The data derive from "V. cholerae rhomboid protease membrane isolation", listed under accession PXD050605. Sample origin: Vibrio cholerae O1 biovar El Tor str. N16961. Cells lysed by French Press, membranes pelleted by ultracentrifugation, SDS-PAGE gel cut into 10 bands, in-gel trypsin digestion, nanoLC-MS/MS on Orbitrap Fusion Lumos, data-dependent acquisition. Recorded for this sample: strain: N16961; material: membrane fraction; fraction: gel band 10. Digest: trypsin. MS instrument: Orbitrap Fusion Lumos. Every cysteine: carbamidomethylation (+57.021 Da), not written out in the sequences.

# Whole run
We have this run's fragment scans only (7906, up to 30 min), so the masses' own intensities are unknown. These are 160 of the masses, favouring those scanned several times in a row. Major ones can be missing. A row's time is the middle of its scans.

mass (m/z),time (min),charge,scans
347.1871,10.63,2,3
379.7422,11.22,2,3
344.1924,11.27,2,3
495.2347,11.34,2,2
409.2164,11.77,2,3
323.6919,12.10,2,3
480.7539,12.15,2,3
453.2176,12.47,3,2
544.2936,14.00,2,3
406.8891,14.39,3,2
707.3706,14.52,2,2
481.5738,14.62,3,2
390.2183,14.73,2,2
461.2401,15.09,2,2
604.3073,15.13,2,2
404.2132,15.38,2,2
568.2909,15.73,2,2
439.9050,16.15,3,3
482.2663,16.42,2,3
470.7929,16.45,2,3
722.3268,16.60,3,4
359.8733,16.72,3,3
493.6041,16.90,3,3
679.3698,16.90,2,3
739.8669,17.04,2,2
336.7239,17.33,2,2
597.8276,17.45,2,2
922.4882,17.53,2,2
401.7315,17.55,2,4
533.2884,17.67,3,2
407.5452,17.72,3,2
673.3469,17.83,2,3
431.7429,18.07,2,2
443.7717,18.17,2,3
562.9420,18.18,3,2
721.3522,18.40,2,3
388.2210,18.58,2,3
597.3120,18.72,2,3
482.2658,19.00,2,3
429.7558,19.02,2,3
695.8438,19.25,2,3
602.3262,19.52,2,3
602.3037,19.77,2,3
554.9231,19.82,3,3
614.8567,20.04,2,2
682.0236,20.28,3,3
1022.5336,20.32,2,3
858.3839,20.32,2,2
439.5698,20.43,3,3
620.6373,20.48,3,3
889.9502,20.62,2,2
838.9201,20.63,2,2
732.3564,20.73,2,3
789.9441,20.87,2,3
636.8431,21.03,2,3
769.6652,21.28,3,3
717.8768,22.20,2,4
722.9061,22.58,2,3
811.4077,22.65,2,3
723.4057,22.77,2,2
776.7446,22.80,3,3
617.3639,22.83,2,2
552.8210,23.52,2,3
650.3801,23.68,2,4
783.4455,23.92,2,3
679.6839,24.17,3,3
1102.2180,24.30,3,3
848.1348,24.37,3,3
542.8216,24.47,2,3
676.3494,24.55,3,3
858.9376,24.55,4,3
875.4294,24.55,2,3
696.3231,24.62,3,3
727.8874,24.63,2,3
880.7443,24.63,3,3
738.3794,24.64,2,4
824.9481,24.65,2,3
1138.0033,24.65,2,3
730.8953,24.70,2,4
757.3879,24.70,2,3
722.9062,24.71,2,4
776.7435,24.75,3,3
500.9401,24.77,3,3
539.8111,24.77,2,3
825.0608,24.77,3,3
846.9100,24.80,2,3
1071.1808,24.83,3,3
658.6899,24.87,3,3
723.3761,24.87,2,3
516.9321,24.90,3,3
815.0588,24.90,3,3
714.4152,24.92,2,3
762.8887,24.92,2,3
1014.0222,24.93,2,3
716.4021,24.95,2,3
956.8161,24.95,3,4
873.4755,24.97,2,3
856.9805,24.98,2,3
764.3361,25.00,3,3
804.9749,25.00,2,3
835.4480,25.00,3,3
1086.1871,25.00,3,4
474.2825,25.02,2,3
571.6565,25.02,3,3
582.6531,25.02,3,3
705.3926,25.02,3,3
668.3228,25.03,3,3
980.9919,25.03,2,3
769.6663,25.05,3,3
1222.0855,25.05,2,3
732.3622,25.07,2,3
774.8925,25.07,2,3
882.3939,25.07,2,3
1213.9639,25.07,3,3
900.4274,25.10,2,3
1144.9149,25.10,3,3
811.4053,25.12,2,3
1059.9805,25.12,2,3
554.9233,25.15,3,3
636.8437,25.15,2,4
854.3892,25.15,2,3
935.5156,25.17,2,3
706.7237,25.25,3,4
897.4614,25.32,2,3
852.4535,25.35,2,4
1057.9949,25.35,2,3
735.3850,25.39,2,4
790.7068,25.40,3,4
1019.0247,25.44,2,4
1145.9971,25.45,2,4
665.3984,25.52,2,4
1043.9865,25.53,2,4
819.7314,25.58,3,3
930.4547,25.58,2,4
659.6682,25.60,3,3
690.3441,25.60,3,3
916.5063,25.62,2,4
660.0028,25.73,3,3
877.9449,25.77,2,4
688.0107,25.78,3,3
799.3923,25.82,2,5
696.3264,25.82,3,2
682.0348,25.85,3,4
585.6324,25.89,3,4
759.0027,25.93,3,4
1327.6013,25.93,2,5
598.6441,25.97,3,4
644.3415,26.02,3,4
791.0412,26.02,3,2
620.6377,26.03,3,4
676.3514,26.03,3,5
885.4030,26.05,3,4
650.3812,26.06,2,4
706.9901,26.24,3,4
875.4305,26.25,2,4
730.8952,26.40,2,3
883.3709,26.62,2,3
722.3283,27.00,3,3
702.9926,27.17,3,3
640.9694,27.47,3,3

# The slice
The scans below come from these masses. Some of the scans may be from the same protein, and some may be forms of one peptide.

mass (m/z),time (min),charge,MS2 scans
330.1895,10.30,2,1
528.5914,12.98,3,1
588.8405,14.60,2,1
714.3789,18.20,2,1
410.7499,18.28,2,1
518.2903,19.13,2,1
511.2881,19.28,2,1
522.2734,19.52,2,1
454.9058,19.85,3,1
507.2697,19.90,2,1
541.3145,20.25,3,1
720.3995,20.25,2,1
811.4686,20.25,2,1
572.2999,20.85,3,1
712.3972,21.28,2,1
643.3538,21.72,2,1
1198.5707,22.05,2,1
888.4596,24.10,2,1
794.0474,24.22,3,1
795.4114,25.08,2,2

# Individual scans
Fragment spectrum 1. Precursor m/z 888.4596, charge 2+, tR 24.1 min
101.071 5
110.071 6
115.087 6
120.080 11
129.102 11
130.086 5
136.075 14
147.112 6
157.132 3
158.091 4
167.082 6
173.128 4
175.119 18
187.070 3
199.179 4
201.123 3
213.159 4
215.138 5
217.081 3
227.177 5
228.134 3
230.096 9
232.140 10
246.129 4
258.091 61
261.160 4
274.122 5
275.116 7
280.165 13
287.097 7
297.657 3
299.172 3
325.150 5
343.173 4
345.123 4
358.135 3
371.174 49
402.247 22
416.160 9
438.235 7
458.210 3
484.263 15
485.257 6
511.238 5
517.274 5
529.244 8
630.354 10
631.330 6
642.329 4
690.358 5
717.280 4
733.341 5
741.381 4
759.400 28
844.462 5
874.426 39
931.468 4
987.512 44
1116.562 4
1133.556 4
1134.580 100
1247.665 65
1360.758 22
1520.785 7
Assigned peaks:
175.12  y1+
232.14  y2+
402.25  y4+
517.27  y5+
630.35  y6+
759.40  y7+
874.43  y8+
987.51  y9+
1134.58  y10+
1247.67  y11+
1360.76  y12+
1520.79  y13+
416.16  b4+
529.24  b5+
642.33  b6+
158.09  y1-NH3+
485.26  y9-H2O++
1116.56  y10-H2O+
511.24  b5-H2O+
228.13  a3+
187.07  internal-DA
199.18  internal-II-CO
227.18  internal-II
230.10  internal-PC-CO
246.13  internal-CI-CO
258.09  internal-PC
261.16  internal-IF
274.12  internal-CI
345.12  internal-SPC
371.17  internal-PCI
458.21  internal-SPCI
484.26  internal-PCII
631.33  internal-PCIIF
120.08  imm(F)
Top candidate: ASPCIIFIDEIDAVGR - 0.90

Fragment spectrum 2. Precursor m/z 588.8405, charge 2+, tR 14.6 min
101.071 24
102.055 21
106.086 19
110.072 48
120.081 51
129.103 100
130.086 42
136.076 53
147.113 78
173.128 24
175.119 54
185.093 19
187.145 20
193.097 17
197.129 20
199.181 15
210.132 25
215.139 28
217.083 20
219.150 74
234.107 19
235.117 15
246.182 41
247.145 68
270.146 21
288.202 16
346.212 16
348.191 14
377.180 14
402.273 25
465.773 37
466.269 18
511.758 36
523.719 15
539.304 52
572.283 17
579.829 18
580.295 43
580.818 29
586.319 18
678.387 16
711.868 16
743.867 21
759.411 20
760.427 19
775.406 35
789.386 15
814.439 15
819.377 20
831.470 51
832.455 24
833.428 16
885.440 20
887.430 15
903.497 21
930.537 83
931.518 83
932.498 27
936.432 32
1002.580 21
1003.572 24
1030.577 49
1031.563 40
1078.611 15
Assigned peaks:
147.11  y1+
246.18  y2+
402.27  y4+
760.43  y7+
831.47  y8+
930.54  y9+
465.77  y9++
539.30  y10++
247.15  b2+
346.21  b3+
775.41  b7+
931.52  b9+
1030.58  b10+
129.10  y1-H2O+
130.09  y1-NH3+
814.44  y8-NH3+
219.15  a2+
1002.58  a10+
579.83  prec-H2O++
120.08  imm(F)
Top candidate: VFVASRDGVVK - 0.99

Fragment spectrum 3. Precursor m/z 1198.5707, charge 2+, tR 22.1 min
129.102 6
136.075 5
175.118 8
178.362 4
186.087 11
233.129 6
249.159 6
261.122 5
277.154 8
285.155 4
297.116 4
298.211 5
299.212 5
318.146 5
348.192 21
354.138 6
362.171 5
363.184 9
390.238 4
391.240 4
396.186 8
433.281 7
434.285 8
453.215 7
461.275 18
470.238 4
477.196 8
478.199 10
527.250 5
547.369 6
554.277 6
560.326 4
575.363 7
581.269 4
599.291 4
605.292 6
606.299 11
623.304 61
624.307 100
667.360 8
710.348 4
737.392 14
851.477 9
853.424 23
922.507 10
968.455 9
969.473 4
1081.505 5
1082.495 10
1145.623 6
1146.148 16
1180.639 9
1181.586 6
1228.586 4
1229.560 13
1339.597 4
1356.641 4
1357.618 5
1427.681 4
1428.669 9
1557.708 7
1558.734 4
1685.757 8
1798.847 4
Assigned peaks:
175.12  y1+
554.28  y4+
667.36  y5+
853.42  y7+
1081.51  y9+
1228.59  y10+
1356.64  y11+
1427.68  y12+
969.47  b9+
1339.60  y11-NH3+
396.19  b4-H2O+
453.22  b5-H2O+
581.27  b6-H2O+
Top candidate: EVGQGQIQEAQFNNGEITFMR - 0.90

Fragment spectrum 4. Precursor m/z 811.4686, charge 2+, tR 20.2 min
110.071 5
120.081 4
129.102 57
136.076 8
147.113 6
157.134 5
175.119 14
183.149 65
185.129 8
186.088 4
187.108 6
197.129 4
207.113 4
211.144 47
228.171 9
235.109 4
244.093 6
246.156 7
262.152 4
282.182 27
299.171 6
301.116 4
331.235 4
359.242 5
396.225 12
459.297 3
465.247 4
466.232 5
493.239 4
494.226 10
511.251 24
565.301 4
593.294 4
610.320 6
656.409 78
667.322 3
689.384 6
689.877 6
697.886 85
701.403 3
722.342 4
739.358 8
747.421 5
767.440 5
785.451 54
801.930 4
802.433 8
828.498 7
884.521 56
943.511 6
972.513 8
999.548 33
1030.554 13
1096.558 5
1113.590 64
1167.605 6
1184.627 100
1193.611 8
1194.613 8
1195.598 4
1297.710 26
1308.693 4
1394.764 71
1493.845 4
Assigned peaks:
175.12  y1+
246.16  y2+
359.24  y3+
656.41  y6+
785.45  y7+
884.52  y8+
999.55  y9+
1113.59  y10+
1184.63  y11+
1297.71  y12+
1394.76  y13+
697.89  y13++
1493.85  y14+
747.42  y14++
228.17  b2+
767.44  y7-H2O+
1096.56  y10-NH3+
1167.61  y11-NH3+
211.14  b2-NH3+
157.13  internal-LA-CO
185.13  internal-LA
186.09  internal-AN
197.13  internal-VP
282.18  internal-PLA
299.17  internal-LAN
301.12  internal-AND
396.23  internal-PLAN
511.25  internal-PLAND
610.32  internal-PLANDV
Top candidate: KVPLANDVEPSLIAR - 0.99

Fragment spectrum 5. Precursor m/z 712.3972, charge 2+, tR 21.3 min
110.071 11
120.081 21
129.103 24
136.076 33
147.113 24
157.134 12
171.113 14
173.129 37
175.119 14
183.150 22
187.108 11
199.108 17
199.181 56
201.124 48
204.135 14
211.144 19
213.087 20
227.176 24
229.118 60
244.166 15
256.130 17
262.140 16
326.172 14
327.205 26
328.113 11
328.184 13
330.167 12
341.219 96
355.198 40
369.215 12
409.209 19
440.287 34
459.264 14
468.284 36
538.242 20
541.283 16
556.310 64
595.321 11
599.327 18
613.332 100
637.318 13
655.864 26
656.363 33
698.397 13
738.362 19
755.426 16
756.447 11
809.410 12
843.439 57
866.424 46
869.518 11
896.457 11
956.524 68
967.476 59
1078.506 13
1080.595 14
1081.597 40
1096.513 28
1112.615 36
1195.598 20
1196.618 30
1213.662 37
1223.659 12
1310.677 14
Assigned peaks:
147.11  y1+
204.14  y2+
556.31  y6+
613.33  y7+
843.44  y9+
956.52  y10+
1112.62  y12+
1213.66  y13+
655.86  y14++
211.14  b2+
369.22  b4+
468.28  b5+
129.10  y1-H2O+
187.11  y2-NH3+
595.32  y7-H2O+
183.15  a2+
341.22  a4+
440.29  a5+
256.13  internal-PTG
355.20  internal-PTGV
599.33  internal-PTGVLM
656.36  y14++ M+1
Top candidate: IPTGVLMVGPPGTGK - 0.90
Probably co-isolated: LDVETGATVEFDK (2+, m/z 712.35): b2+ 229.12, y2+ 262.14, y3+ 409.21, y5+ 637.32, y7+ 809.41, y8+ 866.42, y9+ 967.48, y10+ 1096.51

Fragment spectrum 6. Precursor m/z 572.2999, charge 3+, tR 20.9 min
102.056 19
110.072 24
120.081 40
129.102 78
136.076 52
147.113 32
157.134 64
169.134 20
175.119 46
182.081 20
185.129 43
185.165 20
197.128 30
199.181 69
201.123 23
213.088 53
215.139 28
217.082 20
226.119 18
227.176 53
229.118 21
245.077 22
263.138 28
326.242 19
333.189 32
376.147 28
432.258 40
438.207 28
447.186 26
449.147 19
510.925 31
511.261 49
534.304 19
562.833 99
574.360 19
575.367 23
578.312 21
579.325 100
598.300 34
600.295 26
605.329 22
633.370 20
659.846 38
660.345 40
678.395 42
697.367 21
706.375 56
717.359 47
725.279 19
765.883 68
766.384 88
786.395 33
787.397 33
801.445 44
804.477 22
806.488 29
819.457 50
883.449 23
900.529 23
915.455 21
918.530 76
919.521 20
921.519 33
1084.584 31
Assigned peaks:
175.12  y1+
333.19  y3+
432.26  y4+
579.33  y5+
678.40  y6+
806.49  y7+
921.52  y8+
1084.58  y9+
578.31  y10++
659.85  y11++
717.36  y12++
765.88  y13++
510.93  y13+++
185.13  b2+
157.13  a2+
447.19  internal-APDY
725.28  internal-PDYAYD
120.08  imm(F)
136.08  imm(Y)
511.26  y13+++ M+1
660.35  y11++ M+1
766.38  y13++ M+1
Top candidate: LAPDYAYDKVFVASR - 0.99

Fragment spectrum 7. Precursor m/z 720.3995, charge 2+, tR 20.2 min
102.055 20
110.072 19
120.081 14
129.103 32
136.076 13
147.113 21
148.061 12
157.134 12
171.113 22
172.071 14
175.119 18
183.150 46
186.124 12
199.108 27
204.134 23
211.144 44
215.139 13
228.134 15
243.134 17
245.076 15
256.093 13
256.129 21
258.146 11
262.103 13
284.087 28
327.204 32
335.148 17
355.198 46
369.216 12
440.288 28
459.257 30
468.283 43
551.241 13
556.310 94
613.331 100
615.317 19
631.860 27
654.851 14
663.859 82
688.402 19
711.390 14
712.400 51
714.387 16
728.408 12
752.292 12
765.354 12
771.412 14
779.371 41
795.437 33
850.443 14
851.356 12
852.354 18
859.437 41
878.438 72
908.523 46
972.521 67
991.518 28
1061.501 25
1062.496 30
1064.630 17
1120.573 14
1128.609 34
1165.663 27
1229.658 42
Compared with scan 5, this peptide measures about 16.00 Da heavier. Recurring here: scan 5's b2+, b4+, b5+, y1+, y2+, y6+ and y7+. Moved by the same mass, divided by the ion's charge: scan 5's y9+ to 859.44, y10+ to 972.52, y12+ to 1128.61, y13+ to 1229.66, y14++ to 663.86.
Assigned peaks:
147.11  y1+
204.13  y2+
459.26  y5+
556.31  y6+
613.33  y7+
712.40  y8+
859.44  y9+
972.52  y10+
1128.61  y12+
1229.66  y13+
663.86  y14++
211.14  b2+
369.22  b4+
468.28  b5+
728.41  b7+
129.10  y1-H2O+
186.12  y2-H2O+
795.44  y9-CH4SO+
908.52  y10-CH4SO+
1165.66  y13-CH4SO+
631.86  y14-CH4SO++
654.85  y14-H2O++
183.15  a2+
440.29  a5+
688.40  prec-CH4SO++
711.39  prec-H2O++
171.11  internal-PT-CO
199.11  internal-PT
256.13  internal-PTG
258.15  internal-TGV
355.20  internal-PTGV
615.32  internal-PTGVLM[Oxidation]
Top candidate: IPTGVLM[Oxidation]VGPPGTGK - 0.99

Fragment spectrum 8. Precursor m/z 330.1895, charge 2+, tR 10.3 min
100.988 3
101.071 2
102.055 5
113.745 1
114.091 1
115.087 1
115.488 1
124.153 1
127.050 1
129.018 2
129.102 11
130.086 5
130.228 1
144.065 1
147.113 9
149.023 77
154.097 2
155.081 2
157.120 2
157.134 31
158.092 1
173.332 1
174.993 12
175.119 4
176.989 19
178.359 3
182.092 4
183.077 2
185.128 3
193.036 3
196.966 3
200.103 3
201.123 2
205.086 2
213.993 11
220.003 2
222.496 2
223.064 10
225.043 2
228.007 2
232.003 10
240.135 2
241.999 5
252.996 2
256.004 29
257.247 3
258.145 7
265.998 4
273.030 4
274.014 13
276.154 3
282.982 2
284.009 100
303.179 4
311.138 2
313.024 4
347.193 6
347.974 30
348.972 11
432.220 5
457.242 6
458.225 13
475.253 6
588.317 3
Assigned peaks:
147.11  y1+
347.19  y3+
475.25  y5+
185.13  b2+
129.10  y1-H2O+
130.09  y1-NH3+
201.12  y2-NH3+
457.24  y5-H2O+
458.23  y5-NH3+
157.13  a2+
102.06  imm(E)
Top candidate: AIAGEAK - 0.65

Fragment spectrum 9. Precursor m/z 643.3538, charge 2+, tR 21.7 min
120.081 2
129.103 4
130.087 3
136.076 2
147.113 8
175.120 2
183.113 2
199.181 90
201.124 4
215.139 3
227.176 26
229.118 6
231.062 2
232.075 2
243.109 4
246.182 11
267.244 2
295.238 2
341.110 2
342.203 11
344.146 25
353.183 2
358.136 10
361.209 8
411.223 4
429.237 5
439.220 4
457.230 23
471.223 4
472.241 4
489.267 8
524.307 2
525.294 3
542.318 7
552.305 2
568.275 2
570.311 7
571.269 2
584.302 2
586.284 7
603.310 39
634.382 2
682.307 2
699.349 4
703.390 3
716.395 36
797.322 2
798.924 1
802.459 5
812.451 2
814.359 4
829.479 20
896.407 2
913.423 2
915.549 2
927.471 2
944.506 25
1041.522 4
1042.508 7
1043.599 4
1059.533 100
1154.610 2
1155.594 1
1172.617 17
Assigned peaks:
147.11  y1+
246.18  y2+
361.21  y3+
489.27  y4+
603.31  y5+
716.40  y6+
829.48  y7+
944.51  y8+
1059.53  y9+
1172.62  y10+
227.18  b2+
342.20  b3+
457.23  b4+
570.31  b5+
129.10  y1-H2O+
130.09  y1-NH3+
472.24  y4-NH3+
586.28  y5-NH3+
812.45  y7-NH3+
927.47  y8-NH3+
1041.52  y9-H2O+
1042.51  y9-NH3+
1154.61  y10-H2O+
1155.59  y10-NH3+
439.22  b4-H2O+
552.31  b5-H2O+
199.18  a2+
429.24  a4+
542.32  a5+
201.12  internal-LD-CO
229.12  internal-LD
231.06  internal-DD
243.11  internal-NQ
344.15  internal-LDD
358.14  internal-NQD
471.22  internal-INQD
Top candidate: LLDDLINQDVK - 0.99

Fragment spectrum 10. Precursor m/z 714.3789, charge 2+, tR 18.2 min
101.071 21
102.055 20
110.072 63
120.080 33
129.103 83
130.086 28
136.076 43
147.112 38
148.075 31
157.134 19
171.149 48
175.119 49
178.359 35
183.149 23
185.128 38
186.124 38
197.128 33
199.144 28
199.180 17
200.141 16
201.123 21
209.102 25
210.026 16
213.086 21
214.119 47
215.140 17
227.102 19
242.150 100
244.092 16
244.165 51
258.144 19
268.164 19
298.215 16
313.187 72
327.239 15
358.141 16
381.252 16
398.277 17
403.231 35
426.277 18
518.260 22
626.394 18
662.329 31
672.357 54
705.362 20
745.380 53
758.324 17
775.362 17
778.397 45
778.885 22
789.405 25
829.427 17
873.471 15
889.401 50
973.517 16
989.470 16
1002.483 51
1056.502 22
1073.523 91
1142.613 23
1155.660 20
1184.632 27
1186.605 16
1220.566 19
Assigned peaks:
147.11  y1+
403.23  y4+
518.26  y5+
775.36  y7+
889.40  y8+
1002.48  y9+
1073.52  y10+
1186.61  y11+
242.15  b3+
426.28  b5+
129.10  y1-H2O+
130.09  y1-NH3+
258.14  y2-NH3+
758.32  y7-NH3+
1056.50  y10-NH3+
101.07  a2+
398.28  a5+
705.36  prec-H2O++
244.09  internal-DGA
298.22  internal-ALI
102.06  imm(E)
Top candidate: GALIALNQEDGAQK - 0.99

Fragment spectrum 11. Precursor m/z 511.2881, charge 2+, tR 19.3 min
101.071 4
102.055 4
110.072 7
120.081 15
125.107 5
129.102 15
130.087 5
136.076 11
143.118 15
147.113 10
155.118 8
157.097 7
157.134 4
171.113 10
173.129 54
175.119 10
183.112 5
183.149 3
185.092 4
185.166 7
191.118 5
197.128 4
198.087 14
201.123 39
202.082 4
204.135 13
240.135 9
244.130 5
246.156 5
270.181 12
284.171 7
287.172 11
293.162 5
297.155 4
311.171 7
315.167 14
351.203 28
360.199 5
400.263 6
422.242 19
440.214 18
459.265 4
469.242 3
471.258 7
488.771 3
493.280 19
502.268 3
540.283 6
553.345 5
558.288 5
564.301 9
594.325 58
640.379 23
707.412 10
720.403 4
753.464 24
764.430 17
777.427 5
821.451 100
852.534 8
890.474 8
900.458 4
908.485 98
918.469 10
Assigned peaks:
147.11  y1+
204.14  y2+
351.20  y3+
422.24  y4+
493.28  y5+
594.33  y6+
707.41  y7+
764.43  y8+
821.45  y9+
908.49  y10+
201.12  b2+
315.17  b4+
129.10  y1-H2O+
130.09  y1-NH3+
890.47  y10-H2O+
183.11  b2-H2O+
240.14  b3-H2O+
297.16  b4-H2O+
173.13  a2+
287.17  a4+
143.12  internal-GI-CO
171.11  internal-GI
202.08  internal-SGG
244.13  internal-TAA
120.08  imm(F)
Top candidate: LSGGITAAFGK - 0.99

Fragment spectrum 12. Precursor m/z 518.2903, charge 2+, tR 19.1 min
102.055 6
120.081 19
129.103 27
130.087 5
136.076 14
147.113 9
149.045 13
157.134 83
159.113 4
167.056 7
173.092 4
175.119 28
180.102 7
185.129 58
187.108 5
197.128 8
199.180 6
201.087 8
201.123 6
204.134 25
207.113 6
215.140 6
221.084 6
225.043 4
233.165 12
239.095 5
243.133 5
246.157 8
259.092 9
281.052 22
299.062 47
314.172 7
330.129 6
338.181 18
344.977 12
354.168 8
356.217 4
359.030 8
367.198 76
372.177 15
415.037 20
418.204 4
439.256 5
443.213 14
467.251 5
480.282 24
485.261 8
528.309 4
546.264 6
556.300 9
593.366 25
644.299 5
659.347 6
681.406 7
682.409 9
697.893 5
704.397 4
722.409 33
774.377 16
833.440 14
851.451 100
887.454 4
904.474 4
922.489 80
Assigned peaks:
147.11  y1+
204.13  y2+
367.20  y3+
480.28  y4+
593.37  y5+
722.41  y6+
851.45  y7+
922.49  y8+
185.13  b2+
314.17  b3+
443.21  b4+
556.30  b5+
129.10  y1-H2O+
130.09  y1-NH3+
187.11  y2-NH3+
704.40  y6-H2O+
833.44  y7-H2O+
904.47  y8-H2O+
157.13  a2+
173.09  internal-AE-CO
201.09  internal-AE
215.14  internal-EL-CO
243.13  internal-EL
259.09  internal-EE
330.13  internal-AEE
354.17  internal-EEL-H2O
356.22  internal-ELI
372.18  internal-EEL
485.26  internal-EELI
102.06  imm(E)
136.08  imm(Y)
Top candidate: LAEELIYGK - 0.99

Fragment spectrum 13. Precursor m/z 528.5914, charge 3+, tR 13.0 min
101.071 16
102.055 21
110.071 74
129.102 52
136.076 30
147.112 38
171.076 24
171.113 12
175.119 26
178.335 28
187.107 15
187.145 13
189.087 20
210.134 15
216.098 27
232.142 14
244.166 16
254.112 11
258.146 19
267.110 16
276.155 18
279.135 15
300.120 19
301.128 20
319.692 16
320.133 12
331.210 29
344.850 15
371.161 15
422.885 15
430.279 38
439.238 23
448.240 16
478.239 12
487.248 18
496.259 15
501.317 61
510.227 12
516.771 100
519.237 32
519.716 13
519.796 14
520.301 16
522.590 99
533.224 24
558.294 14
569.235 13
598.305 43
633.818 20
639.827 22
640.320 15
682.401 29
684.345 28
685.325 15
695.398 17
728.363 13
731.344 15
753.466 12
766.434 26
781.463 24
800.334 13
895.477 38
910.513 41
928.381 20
Assigned peaks:
175.12  y1+
232.14  y2+
331.21  y3+
430.28  y4+
501.32  y5+
319.69  y6++
695.40  y7+
766.43  y8+
895.48  y9+
448.24  y9++
516.77  y10++
598.31  y11++
633.82  y12++
422.89  y12+++
684.35  y13++
439.24  y9-H2O++
300.12  b3-H2O+
371.16  b4-H2O+
928.38  b9-H2O+
533.22  b10-H2O++
102.06  a1+
189.09  a2+
522.59  prec-H2O+++
171.11  internal-AV
267.11  internal-HE
301.13  internal-YH
110.07  imm(H)
136.08  imm(Y)
Top candidate: ESTAYHEAGHAVVGR - 0.99

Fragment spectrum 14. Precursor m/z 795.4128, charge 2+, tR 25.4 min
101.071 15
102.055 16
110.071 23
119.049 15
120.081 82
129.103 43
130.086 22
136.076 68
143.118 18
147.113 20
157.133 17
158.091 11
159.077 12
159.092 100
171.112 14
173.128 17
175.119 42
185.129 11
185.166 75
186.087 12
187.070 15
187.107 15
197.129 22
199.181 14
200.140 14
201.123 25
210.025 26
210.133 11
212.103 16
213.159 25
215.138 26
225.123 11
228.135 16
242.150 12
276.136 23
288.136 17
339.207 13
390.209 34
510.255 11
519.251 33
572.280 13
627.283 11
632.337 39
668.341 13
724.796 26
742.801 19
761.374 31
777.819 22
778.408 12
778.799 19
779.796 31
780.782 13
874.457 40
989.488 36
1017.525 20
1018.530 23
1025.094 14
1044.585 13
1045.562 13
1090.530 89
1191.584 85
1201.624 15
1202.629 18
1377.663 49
Assigned peaks:
175.12  y1+
390.21  y4+
519.25  y5+
632.34  y6+
761.37  y7+
874.46  y8+
989.49  y9+
1090.53  y10+
1191.58  y11+
1377.66  y12+
213.16  b2+
158.09  y1-NH3+
185.17  a2+
159.08  internal-SA
187.07  internal-EG
288.14  internal-WT
102.06  imm(E)
159.09  imm(W)
Top candidate: VIWTTDLEIEGSAR - 0.99

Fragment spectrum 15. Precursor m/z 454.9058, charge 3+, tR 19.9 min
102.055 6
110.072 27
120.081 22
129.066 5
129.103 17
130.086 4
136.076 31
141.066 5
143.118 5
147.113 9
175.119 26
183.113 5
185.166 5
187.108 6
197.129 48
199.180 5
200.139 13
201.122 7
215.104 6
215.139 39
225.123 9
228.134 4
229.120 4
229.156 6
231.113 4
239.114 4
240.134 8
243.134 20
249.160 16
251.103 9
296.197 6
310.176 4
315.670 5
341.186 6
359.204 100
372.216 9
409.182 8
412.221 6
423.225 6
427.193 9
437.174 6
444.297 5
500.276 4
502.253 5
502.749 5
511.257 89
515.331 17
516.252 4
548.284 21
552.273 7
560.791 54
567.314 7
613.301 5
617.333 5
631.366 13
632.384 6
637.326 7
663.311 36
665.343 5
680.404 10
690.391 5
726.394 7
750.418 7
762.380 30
Assigned peaks:
175.12  y1+
359.20  y3+
315.67  y5++
372.22  y6++
511.26  y8++
560.79  y9++
617.33  y10++
243.13  b2+
613.30  y5-NH3+
726.39  y6-NH3+
502.25  y8-H2O++
552.27  y9-NH3++
225.12  b2-H2O+
102.06  a1+
215.14  a2+
187.11  internal-VD-CO
215.10  internal-VD
548.28  internal-DYLR
136.08  imm(Y)
Top candidate: ELVDYLRDPSR - 0.99

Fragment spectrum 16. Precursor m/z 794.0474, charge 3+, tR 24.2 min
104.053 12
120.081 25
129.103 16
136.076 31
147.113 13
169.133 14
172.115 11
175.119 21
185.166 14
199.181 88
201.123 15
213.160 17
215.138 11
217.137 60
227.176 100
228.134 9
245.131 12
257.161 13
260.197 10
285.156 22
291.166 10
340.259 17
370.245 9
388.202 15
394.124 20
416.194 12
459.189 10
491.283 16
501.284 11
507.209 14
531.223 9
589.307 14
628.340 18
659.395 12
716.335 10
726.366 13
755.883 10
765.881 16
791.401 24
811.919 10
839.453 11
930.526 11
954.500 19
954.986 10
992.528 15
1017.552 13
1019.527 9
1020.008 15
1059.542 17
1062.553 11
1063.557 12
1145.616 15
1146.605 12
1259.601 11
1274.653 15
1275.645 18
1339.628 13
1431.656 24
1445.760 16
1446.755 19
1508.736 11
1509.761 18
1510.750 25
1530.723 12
Assigned peaks:
175.12  y1+
589.31  y4+
726.37  y5+
839.45  y6+
1059.54  y8+
1259.60  y10+
1431.66  y12+
716.34  y12++
1530.72  y13+
765.88  y13++
245.13  b2+
217.14  a2+
394.12  internal-DDY
507.21  internal-IDDY
104.05  imm(M)
136.08  imm(Y)
Top candidate: MIDDYLVVGDAEGYLHWIDR - 0.90
Probably co-isolated: LLIMGGGIIGLEM[Oxidation]ATVYHSLGSK (3+, m/z 792.76): y1+ 147.11, b2+ 227.18, y3+ 291.17, b3+ 340.26, y5+ 491.28, y6+ 628.34, y7+ 791.40, y10+ 1062.55, y14+ 1508.74

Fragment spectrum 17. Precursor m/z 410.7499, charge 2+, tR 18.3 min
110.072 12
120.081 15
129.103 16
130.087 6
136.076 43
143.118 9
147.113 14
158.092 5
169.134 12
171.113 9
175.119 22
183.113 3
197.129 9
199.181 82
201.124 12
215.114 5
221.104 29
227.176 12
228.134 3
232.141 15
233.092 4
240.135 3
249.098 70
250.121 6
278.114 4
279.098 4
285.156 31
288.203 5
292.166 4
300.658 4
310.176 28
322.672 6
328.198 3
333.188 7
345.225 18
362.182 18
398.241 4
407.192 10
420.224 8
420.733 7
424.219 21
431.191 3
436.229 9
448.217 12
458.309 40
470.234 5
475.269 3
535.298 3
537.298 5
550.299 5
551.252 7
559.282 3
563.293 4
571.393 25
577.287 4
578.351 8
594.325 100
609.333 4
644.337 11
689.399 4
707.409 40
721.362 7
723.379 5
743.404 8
Assigned peaks:
147.11  y1+
310.18  y2+
424.22  y3+
537.30  y4+
594.33  y5+
707.41  y6+
227.18  b2+
129.10  y1-H2O+
130.09  y1-NH3+
292.17  y2-H2O+
407.19  y3-NH3+
199.18  a2+
285.16  internal-GLN
398.24  internal-IGLN
448.22  internal-GLNY
136.08  imm(Y)
Top candidate: IIGLNYK - 0.99

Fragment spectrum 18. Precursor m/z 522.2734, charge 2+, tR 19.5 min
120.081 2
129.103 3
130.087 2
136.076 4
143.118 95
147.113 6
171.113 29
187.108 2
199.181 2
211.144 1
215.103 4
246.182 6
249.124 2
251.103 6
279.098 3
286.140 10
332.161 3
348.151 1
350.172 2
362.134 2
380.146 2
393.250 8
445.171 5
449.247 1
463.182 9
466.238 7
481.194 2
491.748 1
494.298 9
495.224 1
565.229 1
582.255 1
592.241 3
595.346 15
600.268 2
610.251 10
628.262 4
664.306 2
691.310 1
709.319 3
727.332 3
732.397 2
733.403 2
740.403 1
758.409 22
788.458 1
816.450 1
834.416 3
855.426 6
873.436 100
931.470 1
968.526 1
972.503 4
Assigned peaks:
147.11  y1+
246.18  y2+
393.25  y3+
494.30  y4+
595.35  y5+
758.41  y6+
873.44  y7+
972.50  y8+
171.11  b2+
286.14  b3+
129.10  y1-H2O+
130.09  y1-NH3+
740.40  y6-H2O+
855.43  y7-H2O+
143.12  a2+
187.11  internal-VD-CO
215.10  internal-VD
249.12  internal-TF
251.10  internal-DY-CO
279.10  internal-DY
332.16  internal-TTF-H2O
350.17  internal-TTF
362.13  internal-DYT-H2O
380.15  internal-DYT
481.19  internal-DYTT
120.08  imm(F)
136.08  imm(Y)
Top candidate: AVDYTTFVK - 0.99

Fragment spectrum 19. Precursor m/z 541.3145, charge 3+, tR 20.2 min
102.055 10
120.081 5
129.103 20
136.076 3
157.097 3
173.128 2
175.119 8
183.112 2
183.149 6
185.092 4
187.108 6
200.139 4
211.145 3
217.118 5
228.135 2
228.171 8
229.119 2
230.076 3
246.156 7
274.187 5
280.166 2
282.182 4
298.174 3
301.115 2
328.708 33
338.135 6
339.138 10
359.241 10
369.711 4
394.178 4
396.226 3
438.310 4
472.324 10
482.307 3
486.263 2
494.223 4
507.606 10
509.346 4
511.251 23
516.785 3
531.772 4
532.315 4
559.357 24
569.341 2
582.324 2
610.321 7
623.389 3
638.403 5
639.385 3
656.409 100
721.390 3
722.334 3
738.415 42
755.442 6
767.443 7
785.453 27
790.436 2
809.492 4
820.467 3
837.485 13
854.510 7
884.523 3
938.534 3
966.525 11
Same neutral mass as scan 4, at another charge and at about the same time. The peaks in common include scan 4's b2+, y1+, y2+, y3+, y6+, y7+ and y8+.
Assigned peaks:
175.12  y1+
246.16  y2+
359.24  y3+
472.32  y4+
559.36  y5+
656.41  y6+
328.71  y6++
785.45  y7+
884.52  y8+
228.17  b2+
438.31  b4+
509.35  b5+
623.39  b6+
738.42  b7+
369.71  b7++
837.49  b8+
966.53  b9+
638.40  y6-H2O+
639.39  y6-NH3+
767.44  y7-H2O+
211.15  b2-NH3+
721.39  b7-NH3+
809.49  a8+
938.53  a9+
157.10  internal-PS-CO
185.09  internal-PS
229.12  internal-VE
230.08  internal-ND
280.17  internal-PSL-H2O
282.18  internal-PLA
298.17  internal-PSL
301.12  internal-AND
396.23  internal-PLAN
511.25  internal-PLAND
610.32  internal-PLANDV
102.06  imm(E)
Top candidate: KVPLANDVEPSLIAR - 0.99

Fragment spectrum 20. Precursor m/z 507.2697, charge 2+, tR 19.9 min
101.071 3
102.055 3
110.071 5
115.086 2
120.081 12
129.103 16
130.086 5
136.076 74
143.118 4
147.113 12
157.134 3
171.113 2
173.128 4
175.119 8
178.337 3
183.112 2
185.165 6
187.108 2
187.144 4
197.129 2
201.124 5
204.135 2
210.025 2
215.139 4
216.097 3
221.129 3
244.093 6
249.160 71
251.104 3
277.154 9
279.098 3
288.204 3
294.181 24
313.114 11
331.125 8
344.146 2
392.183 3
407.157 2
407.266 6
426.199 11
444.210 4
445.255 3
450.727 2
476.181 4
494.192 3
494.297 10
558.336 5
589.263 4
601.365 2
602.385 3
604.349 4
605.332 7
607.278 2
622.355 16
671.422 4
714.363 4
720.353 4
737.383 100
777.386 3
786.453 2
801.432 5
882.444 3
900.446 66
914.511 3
Assigned peaks:
147.11  y1+
294.18  y2+
407.27  y3+
494.30  y4+
622.36  y5+
737.38  y6+
900.45  y7+
450.73  y7++
277.15  b2+
392.18  b3+
607.28  b5+
720.35  b6+
129.10  y1-H2O+
130.09  y1-NH3+
604.35  y5-H2O+
605.33  y5-NH3+
882.44  y7-H2O+
589.26  b5-H2O+
249.16  a2+
173.13  internal-SI-CO
183.11  internal-SI-H2O
201.12  internal-SI
216.10  internal-QS
244.09  internal-DQ
251.10  internal-YD-CO
279.10  internal-YD
313.11  internal-DQS-H2O
331.13  internal-DQS
407.16  internal-YDQ
444.21  internal-DQSI
494.19  internal-YDQS
101.07  imm(Q)
120.08  imm(F)
136.08  imm(Y)
Top candidate: LYDQSIFK - 0.99
Probably co-isolated: DDIIIGVNR (2+, m/z 507.78): y1+ 175.12, b3+ 344.15, y4+ 445.26, y5+ 558.34, y6+ 671.42

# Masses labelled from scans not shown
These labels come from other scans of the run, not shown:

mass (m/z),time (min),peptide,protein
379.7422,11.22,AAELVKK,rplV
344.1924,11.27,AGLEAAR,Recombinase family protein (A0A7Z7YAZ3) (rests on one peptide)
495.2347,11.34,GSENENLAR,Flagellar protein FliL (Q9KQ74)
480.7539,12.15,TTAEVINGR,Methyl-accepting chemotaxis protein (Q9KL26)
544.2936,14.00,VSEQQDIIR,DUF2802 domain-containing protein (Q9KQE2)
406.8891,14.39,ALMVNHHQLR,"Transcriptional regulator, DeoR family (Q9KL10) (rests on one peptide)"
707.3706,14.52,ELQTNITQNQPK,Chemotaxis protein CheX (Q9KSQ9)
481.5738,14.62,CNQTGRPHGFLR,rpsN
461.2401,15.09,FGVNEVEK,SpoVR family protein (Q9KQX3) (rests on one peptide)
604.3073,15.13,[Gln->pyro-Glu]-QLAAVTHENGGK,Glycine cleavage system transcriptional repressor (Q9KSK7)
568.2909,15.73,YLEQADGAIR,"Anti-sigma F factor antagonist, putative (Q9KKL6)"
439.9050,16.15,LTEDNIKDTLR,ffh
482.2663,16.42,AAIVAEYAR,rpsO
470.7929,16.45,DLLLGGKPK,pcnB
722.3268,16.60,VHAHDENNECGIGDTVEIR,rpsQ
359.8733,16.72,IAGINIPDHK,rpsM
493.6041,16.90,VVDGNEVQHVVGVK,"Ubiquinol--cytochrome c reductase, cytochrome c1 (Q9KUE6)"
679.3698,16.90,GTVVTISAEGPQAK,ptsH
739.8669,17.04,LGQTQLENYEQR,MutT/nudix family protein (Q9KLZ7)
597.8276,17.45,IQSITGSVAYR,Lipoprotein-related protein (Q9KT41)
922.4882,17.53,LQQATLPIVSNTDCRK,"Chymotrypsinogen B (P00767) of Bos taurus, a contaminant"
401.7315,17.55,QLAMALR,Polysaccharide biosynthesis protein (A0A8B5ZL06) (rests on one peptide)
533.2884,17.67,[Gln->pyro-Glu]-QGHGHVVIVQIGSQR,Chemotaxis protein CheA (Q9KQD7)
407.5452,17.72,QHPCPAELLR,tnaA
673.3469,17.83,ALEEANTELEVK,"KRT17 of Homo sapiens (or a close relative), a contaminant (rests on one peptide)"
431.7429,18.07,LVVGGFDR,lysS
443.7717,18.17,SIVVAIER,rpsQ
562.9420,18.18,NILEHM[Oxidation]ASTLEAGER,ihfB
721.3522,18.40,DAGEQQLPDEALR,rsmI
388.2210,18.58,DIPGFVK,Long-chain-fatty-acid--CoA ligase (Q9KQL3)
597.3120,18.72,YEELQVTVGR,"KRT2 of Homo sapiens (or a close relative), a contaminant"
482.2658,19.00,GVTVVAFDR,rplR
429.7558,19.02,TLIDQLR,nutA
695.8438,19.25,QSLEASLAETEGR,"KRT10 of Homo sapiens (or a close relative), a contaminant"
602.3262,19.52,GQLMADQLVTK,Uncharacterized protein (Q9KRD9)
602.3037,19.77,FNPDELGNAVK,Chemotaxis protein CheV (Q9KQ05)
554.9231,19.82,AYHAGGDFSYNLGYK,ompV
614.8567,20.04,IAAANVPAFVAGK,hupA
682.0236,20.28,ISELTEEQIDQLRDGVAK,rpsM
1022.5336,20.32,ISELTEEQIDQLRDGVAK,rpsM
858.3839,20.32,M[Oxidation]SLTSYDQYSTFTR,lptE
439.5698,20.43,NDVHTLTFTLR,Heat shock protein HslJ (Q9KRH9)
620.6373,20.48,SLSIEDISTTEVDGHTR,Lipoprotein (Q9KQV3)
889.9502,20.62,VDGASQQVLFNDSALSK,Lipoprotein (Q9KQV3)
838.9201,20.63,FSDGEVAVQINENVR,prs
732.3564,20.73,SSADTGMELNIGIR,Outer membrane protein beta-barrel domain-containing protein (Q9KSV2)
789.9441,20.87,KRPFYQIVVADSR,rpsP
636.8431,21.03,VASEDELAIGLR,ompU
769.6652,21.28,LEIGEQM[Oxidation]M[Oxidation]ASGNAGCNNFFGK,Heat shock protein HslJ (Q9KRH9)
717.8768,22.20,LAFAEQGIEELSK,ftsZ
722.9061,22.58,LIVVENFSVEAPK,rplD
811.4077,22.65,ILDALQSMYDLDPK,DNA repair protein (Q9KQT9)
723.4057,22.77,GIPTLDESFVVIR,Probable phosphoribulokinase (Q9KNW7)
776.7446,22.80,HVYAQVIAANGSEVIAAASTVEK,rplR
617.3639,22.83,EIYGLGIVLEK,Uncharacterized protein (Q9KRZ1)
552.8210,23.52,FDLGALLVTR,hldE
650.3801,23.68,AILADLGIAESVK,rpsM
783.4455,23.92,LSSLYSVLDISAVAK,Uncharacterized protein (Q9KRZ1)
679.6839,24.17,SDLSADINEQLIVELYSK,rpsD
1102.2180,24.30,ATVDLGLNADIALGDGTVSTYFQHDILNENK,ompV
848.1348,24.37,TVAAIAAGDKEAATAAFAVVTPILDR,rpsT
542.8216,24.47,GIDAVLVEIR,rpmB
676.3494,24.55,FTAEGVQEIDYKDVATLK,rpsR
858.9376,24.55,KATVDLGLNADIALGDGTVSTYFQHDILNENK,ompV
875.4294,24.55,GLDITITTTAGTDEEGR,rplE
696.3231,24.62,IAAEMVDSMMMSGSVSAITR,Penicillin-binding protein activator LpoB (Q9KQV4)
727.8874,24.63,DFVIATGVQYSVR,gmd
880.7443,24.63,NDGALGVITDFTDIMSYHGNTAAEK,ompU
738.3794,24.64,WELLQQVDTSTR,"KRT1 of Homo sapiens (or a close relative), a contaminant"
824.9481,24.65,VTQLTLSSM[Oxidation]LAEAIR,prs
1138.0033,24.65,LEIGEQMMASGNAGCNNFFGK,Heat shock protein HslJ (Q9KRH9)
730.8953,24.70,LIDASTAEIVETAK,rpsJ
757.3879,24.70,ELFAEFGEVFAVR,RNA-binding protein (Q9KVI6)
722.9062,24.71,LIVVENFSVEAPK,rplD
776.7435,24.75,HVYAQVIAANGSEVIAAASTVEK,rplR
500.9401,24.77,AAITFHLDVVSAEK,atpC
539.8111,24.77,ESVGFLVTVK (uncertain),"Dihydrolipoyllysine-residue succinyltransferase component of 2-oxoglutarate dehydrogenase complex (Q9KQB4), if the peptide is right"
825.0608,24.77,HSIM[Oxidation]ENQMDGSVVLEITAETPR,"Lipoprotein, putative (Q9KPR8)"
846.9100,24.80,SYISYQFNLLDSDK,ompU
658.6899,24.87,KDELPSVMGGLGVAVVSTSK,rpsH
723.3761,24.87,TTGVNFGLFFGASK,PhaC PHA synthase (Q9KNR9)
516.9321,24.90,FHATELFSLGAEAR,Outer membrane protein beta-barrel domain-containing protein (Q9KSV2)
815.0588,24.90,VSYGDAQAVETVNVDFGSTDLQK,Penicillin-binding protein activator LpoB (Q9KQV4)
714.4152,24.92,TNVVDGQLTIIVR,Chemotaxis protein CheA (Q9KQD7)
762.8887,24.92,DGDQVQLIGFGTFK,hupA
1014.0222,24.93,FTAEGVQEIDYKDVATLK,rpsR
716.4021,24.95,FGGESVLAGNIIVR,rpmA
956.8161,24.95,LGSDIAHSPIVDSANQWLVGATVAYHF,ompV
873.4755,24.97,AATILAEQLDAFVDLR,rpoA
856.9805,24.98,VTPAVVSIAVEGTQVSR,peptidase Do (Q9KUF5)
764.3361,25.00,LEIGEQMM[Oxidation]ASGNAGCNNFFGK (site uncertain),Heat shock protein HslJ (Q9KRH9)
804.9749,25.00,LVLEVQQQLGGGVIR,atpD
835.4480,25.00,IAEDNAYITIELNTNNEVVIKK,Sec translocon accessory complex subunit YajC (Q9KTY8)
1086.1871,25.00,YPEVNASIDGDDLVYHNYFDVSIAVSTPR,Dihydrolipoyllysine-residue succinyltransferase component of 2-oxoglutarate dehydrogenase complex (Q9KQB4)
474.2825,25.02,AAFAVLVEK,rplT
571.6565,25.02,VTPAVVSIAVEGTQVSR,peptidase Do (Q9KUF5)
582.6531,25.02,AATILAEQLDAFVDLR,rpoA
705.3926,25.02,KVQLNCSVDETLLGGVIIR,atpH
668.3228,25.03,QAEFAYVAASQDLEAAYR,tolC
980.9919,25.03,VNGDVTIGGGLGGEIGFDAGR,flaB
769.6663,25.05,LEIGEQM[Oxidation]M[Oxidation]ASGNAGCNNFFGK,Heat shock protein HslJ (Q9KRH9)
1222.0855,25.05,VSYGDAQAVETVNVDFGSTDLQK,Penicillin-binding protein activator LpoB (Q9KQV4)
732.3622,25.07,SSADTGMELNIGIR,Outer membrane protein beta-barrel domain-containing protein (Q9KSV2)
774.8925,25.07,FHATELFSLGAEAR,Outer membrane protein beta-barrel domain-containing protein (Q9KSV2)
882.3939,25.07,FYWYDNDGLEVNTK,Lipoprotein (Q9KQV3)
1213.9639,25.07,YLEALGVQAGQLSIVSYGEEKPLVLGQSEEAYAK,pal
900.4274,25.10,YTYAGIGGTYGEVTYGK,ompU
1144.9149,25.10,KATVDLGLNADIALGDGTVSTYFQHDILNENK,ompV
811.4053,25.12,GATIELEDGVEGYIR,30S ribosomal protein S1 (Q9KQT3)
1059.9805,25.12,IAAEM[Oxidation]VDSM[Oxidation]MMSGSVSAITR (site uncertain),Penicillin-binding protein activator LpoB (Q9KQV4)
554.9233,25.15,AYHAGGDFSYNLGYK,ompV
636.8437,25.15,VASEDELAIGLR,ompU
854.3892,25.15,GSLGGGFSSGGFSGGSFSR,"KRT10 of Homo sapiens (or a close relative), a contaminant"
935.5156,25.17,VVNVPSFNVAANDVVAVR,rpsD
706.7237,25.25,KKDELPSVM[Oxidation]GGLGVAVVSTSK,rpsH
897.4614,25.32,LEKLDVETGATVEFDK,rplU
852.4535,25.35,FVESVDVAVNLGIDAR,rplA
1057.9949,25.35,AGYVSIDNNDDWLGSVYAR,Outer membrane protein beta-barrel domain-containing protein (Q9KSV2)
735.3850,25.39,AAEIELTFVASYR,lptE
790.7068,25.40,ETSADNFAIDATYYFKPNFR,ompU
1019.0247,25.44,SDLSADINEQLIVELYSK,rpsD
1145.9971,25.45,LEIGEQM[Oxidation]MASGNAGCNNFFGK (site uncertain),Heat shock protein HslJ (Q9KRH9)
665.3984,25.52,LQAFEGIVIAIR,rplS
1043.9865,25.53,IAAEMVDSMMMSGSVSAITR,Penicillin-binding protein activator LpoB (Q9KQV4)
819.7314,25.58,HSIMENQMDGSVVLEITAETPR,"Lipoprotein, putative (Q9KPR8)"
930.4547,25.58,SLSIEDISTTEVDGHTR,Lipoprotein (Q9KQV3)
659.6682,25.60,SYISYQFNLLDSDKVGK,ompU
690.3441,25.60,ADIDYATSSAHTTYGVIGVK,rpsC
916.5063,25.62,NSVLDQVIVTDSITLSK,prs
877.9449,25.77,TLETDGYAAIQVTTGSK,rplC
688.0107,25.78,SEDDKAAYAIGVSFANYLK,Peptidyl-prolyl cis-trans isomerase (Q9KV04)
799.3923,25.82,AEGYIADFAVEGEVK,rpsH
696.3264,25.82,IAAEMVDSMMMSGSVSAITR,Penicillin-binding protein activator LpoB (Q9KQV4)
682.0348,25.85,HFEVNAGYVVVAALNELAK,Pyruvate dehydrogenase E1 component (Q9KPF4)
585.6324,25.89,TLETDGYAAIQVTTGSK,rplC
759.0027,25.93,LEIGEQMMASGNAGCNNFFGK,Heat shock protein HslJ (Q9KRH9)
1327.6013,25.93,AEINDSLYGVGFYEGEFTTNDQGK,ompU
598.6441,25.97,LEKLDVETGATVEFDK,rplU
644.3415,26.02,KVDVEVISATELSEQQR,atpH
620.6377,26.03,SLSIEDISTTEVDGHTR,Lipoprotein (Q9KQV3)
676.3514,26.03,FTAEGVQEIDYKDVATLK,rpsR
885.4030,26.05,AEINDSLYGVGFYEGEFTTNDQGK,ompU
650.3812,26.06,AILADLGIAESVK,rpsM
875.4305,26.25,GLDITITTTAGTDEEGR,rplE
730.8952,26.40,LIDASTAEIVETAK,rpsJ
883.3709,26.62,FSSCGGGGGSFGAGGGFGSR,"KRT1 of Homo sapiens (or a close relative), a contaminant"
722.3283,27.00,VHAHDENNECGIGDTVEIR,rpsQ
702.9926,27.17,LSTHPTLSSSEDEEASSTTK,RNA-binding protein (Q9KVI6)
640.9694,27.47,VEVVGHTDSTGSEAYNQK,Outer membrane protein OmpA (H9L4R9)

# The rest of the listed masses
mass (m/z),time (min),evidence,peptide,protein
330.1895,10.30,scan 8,AIAGEAK (uncertain),"ftsH, if the peptide is right"
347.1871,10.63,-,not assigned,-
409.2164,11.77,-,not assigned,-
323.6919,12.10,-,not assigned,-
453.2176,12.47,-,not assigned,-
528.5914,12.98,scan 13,ESTAYHEAGHAVVGR,ftsH
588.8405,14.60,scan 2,VFVASRDGVVK,bamB
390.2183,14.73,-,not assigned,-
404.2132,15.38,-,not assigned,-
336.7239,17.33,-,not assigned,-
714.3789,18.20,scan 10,GALIALNQEDGAQK,bamB
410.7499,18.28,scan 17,IIGLNYK,dsbE
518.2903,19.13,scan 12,LAEELIYGK,ftsH
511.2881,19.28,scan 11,LSGGITAAFGK,bamB
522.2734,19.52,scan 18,AVDYTTFVK,ftsH
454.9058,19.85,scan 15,ELVDYLRDPSR,ftsH
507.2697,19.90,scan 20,LYDQSIFK,dsbE
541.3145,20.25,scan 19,KVPLANDVEPSLIAR,ftsH
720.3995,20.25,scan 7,IPTGVLM[Oxidation]VGPPGTGK,ftsH
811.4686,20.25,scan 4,KVPLANDVEPSLIAR,ftsH
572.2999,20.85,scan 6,LAPDYAYDKVFVASR,bamB
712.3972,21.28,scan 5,IPTGVLMVGPPGTGK,ftsH
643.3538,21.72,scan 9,LLDDLINQDVK,ftsH
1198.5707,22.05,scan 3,EVGQGQIQEAQFNNGEITFMR,ftsH
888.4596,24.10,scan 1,ASPCIIFIDEIDAVGR,ftsH
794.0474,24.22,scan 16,MIDDYLVVGDAEGYLHWIDR,bamB
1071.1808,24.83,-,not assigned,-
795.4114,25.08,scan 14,VIWTTDLEIEGSAR,bamB
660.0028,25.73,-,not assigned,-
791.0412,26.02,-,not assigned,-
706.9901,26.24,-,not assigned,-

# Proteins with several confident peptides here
- Scans 1, 3, 4, 5, 7, 9, 12, 13, 15, 18 and 19: 9 peptides of ATP-dependent zinc metalloprotease FtsH (ftsH, Q9KU86). These scans cover residues 34-63, 81-91, 170-180, 188-202, 247-262, 341-355, 413-427 and 478-486 of its 651 residues. Scan 8 may belong here too.
- Scans 2, 6, 10, 11, 14 and 16: 6 peptides of Outer membrane protein assembly factor BamB (bamB, Q9KTW8). These scans cover residues 61-80, 89-113, 161-174 and 324-343 of its 386 residues.
- Scans 17 and 20: 2 peptides of Thiol:disulfide interchange protein DsbE (dsbE, Q9KQE9). These scans cover residues 59-66 and 99-105 of its 184 residues.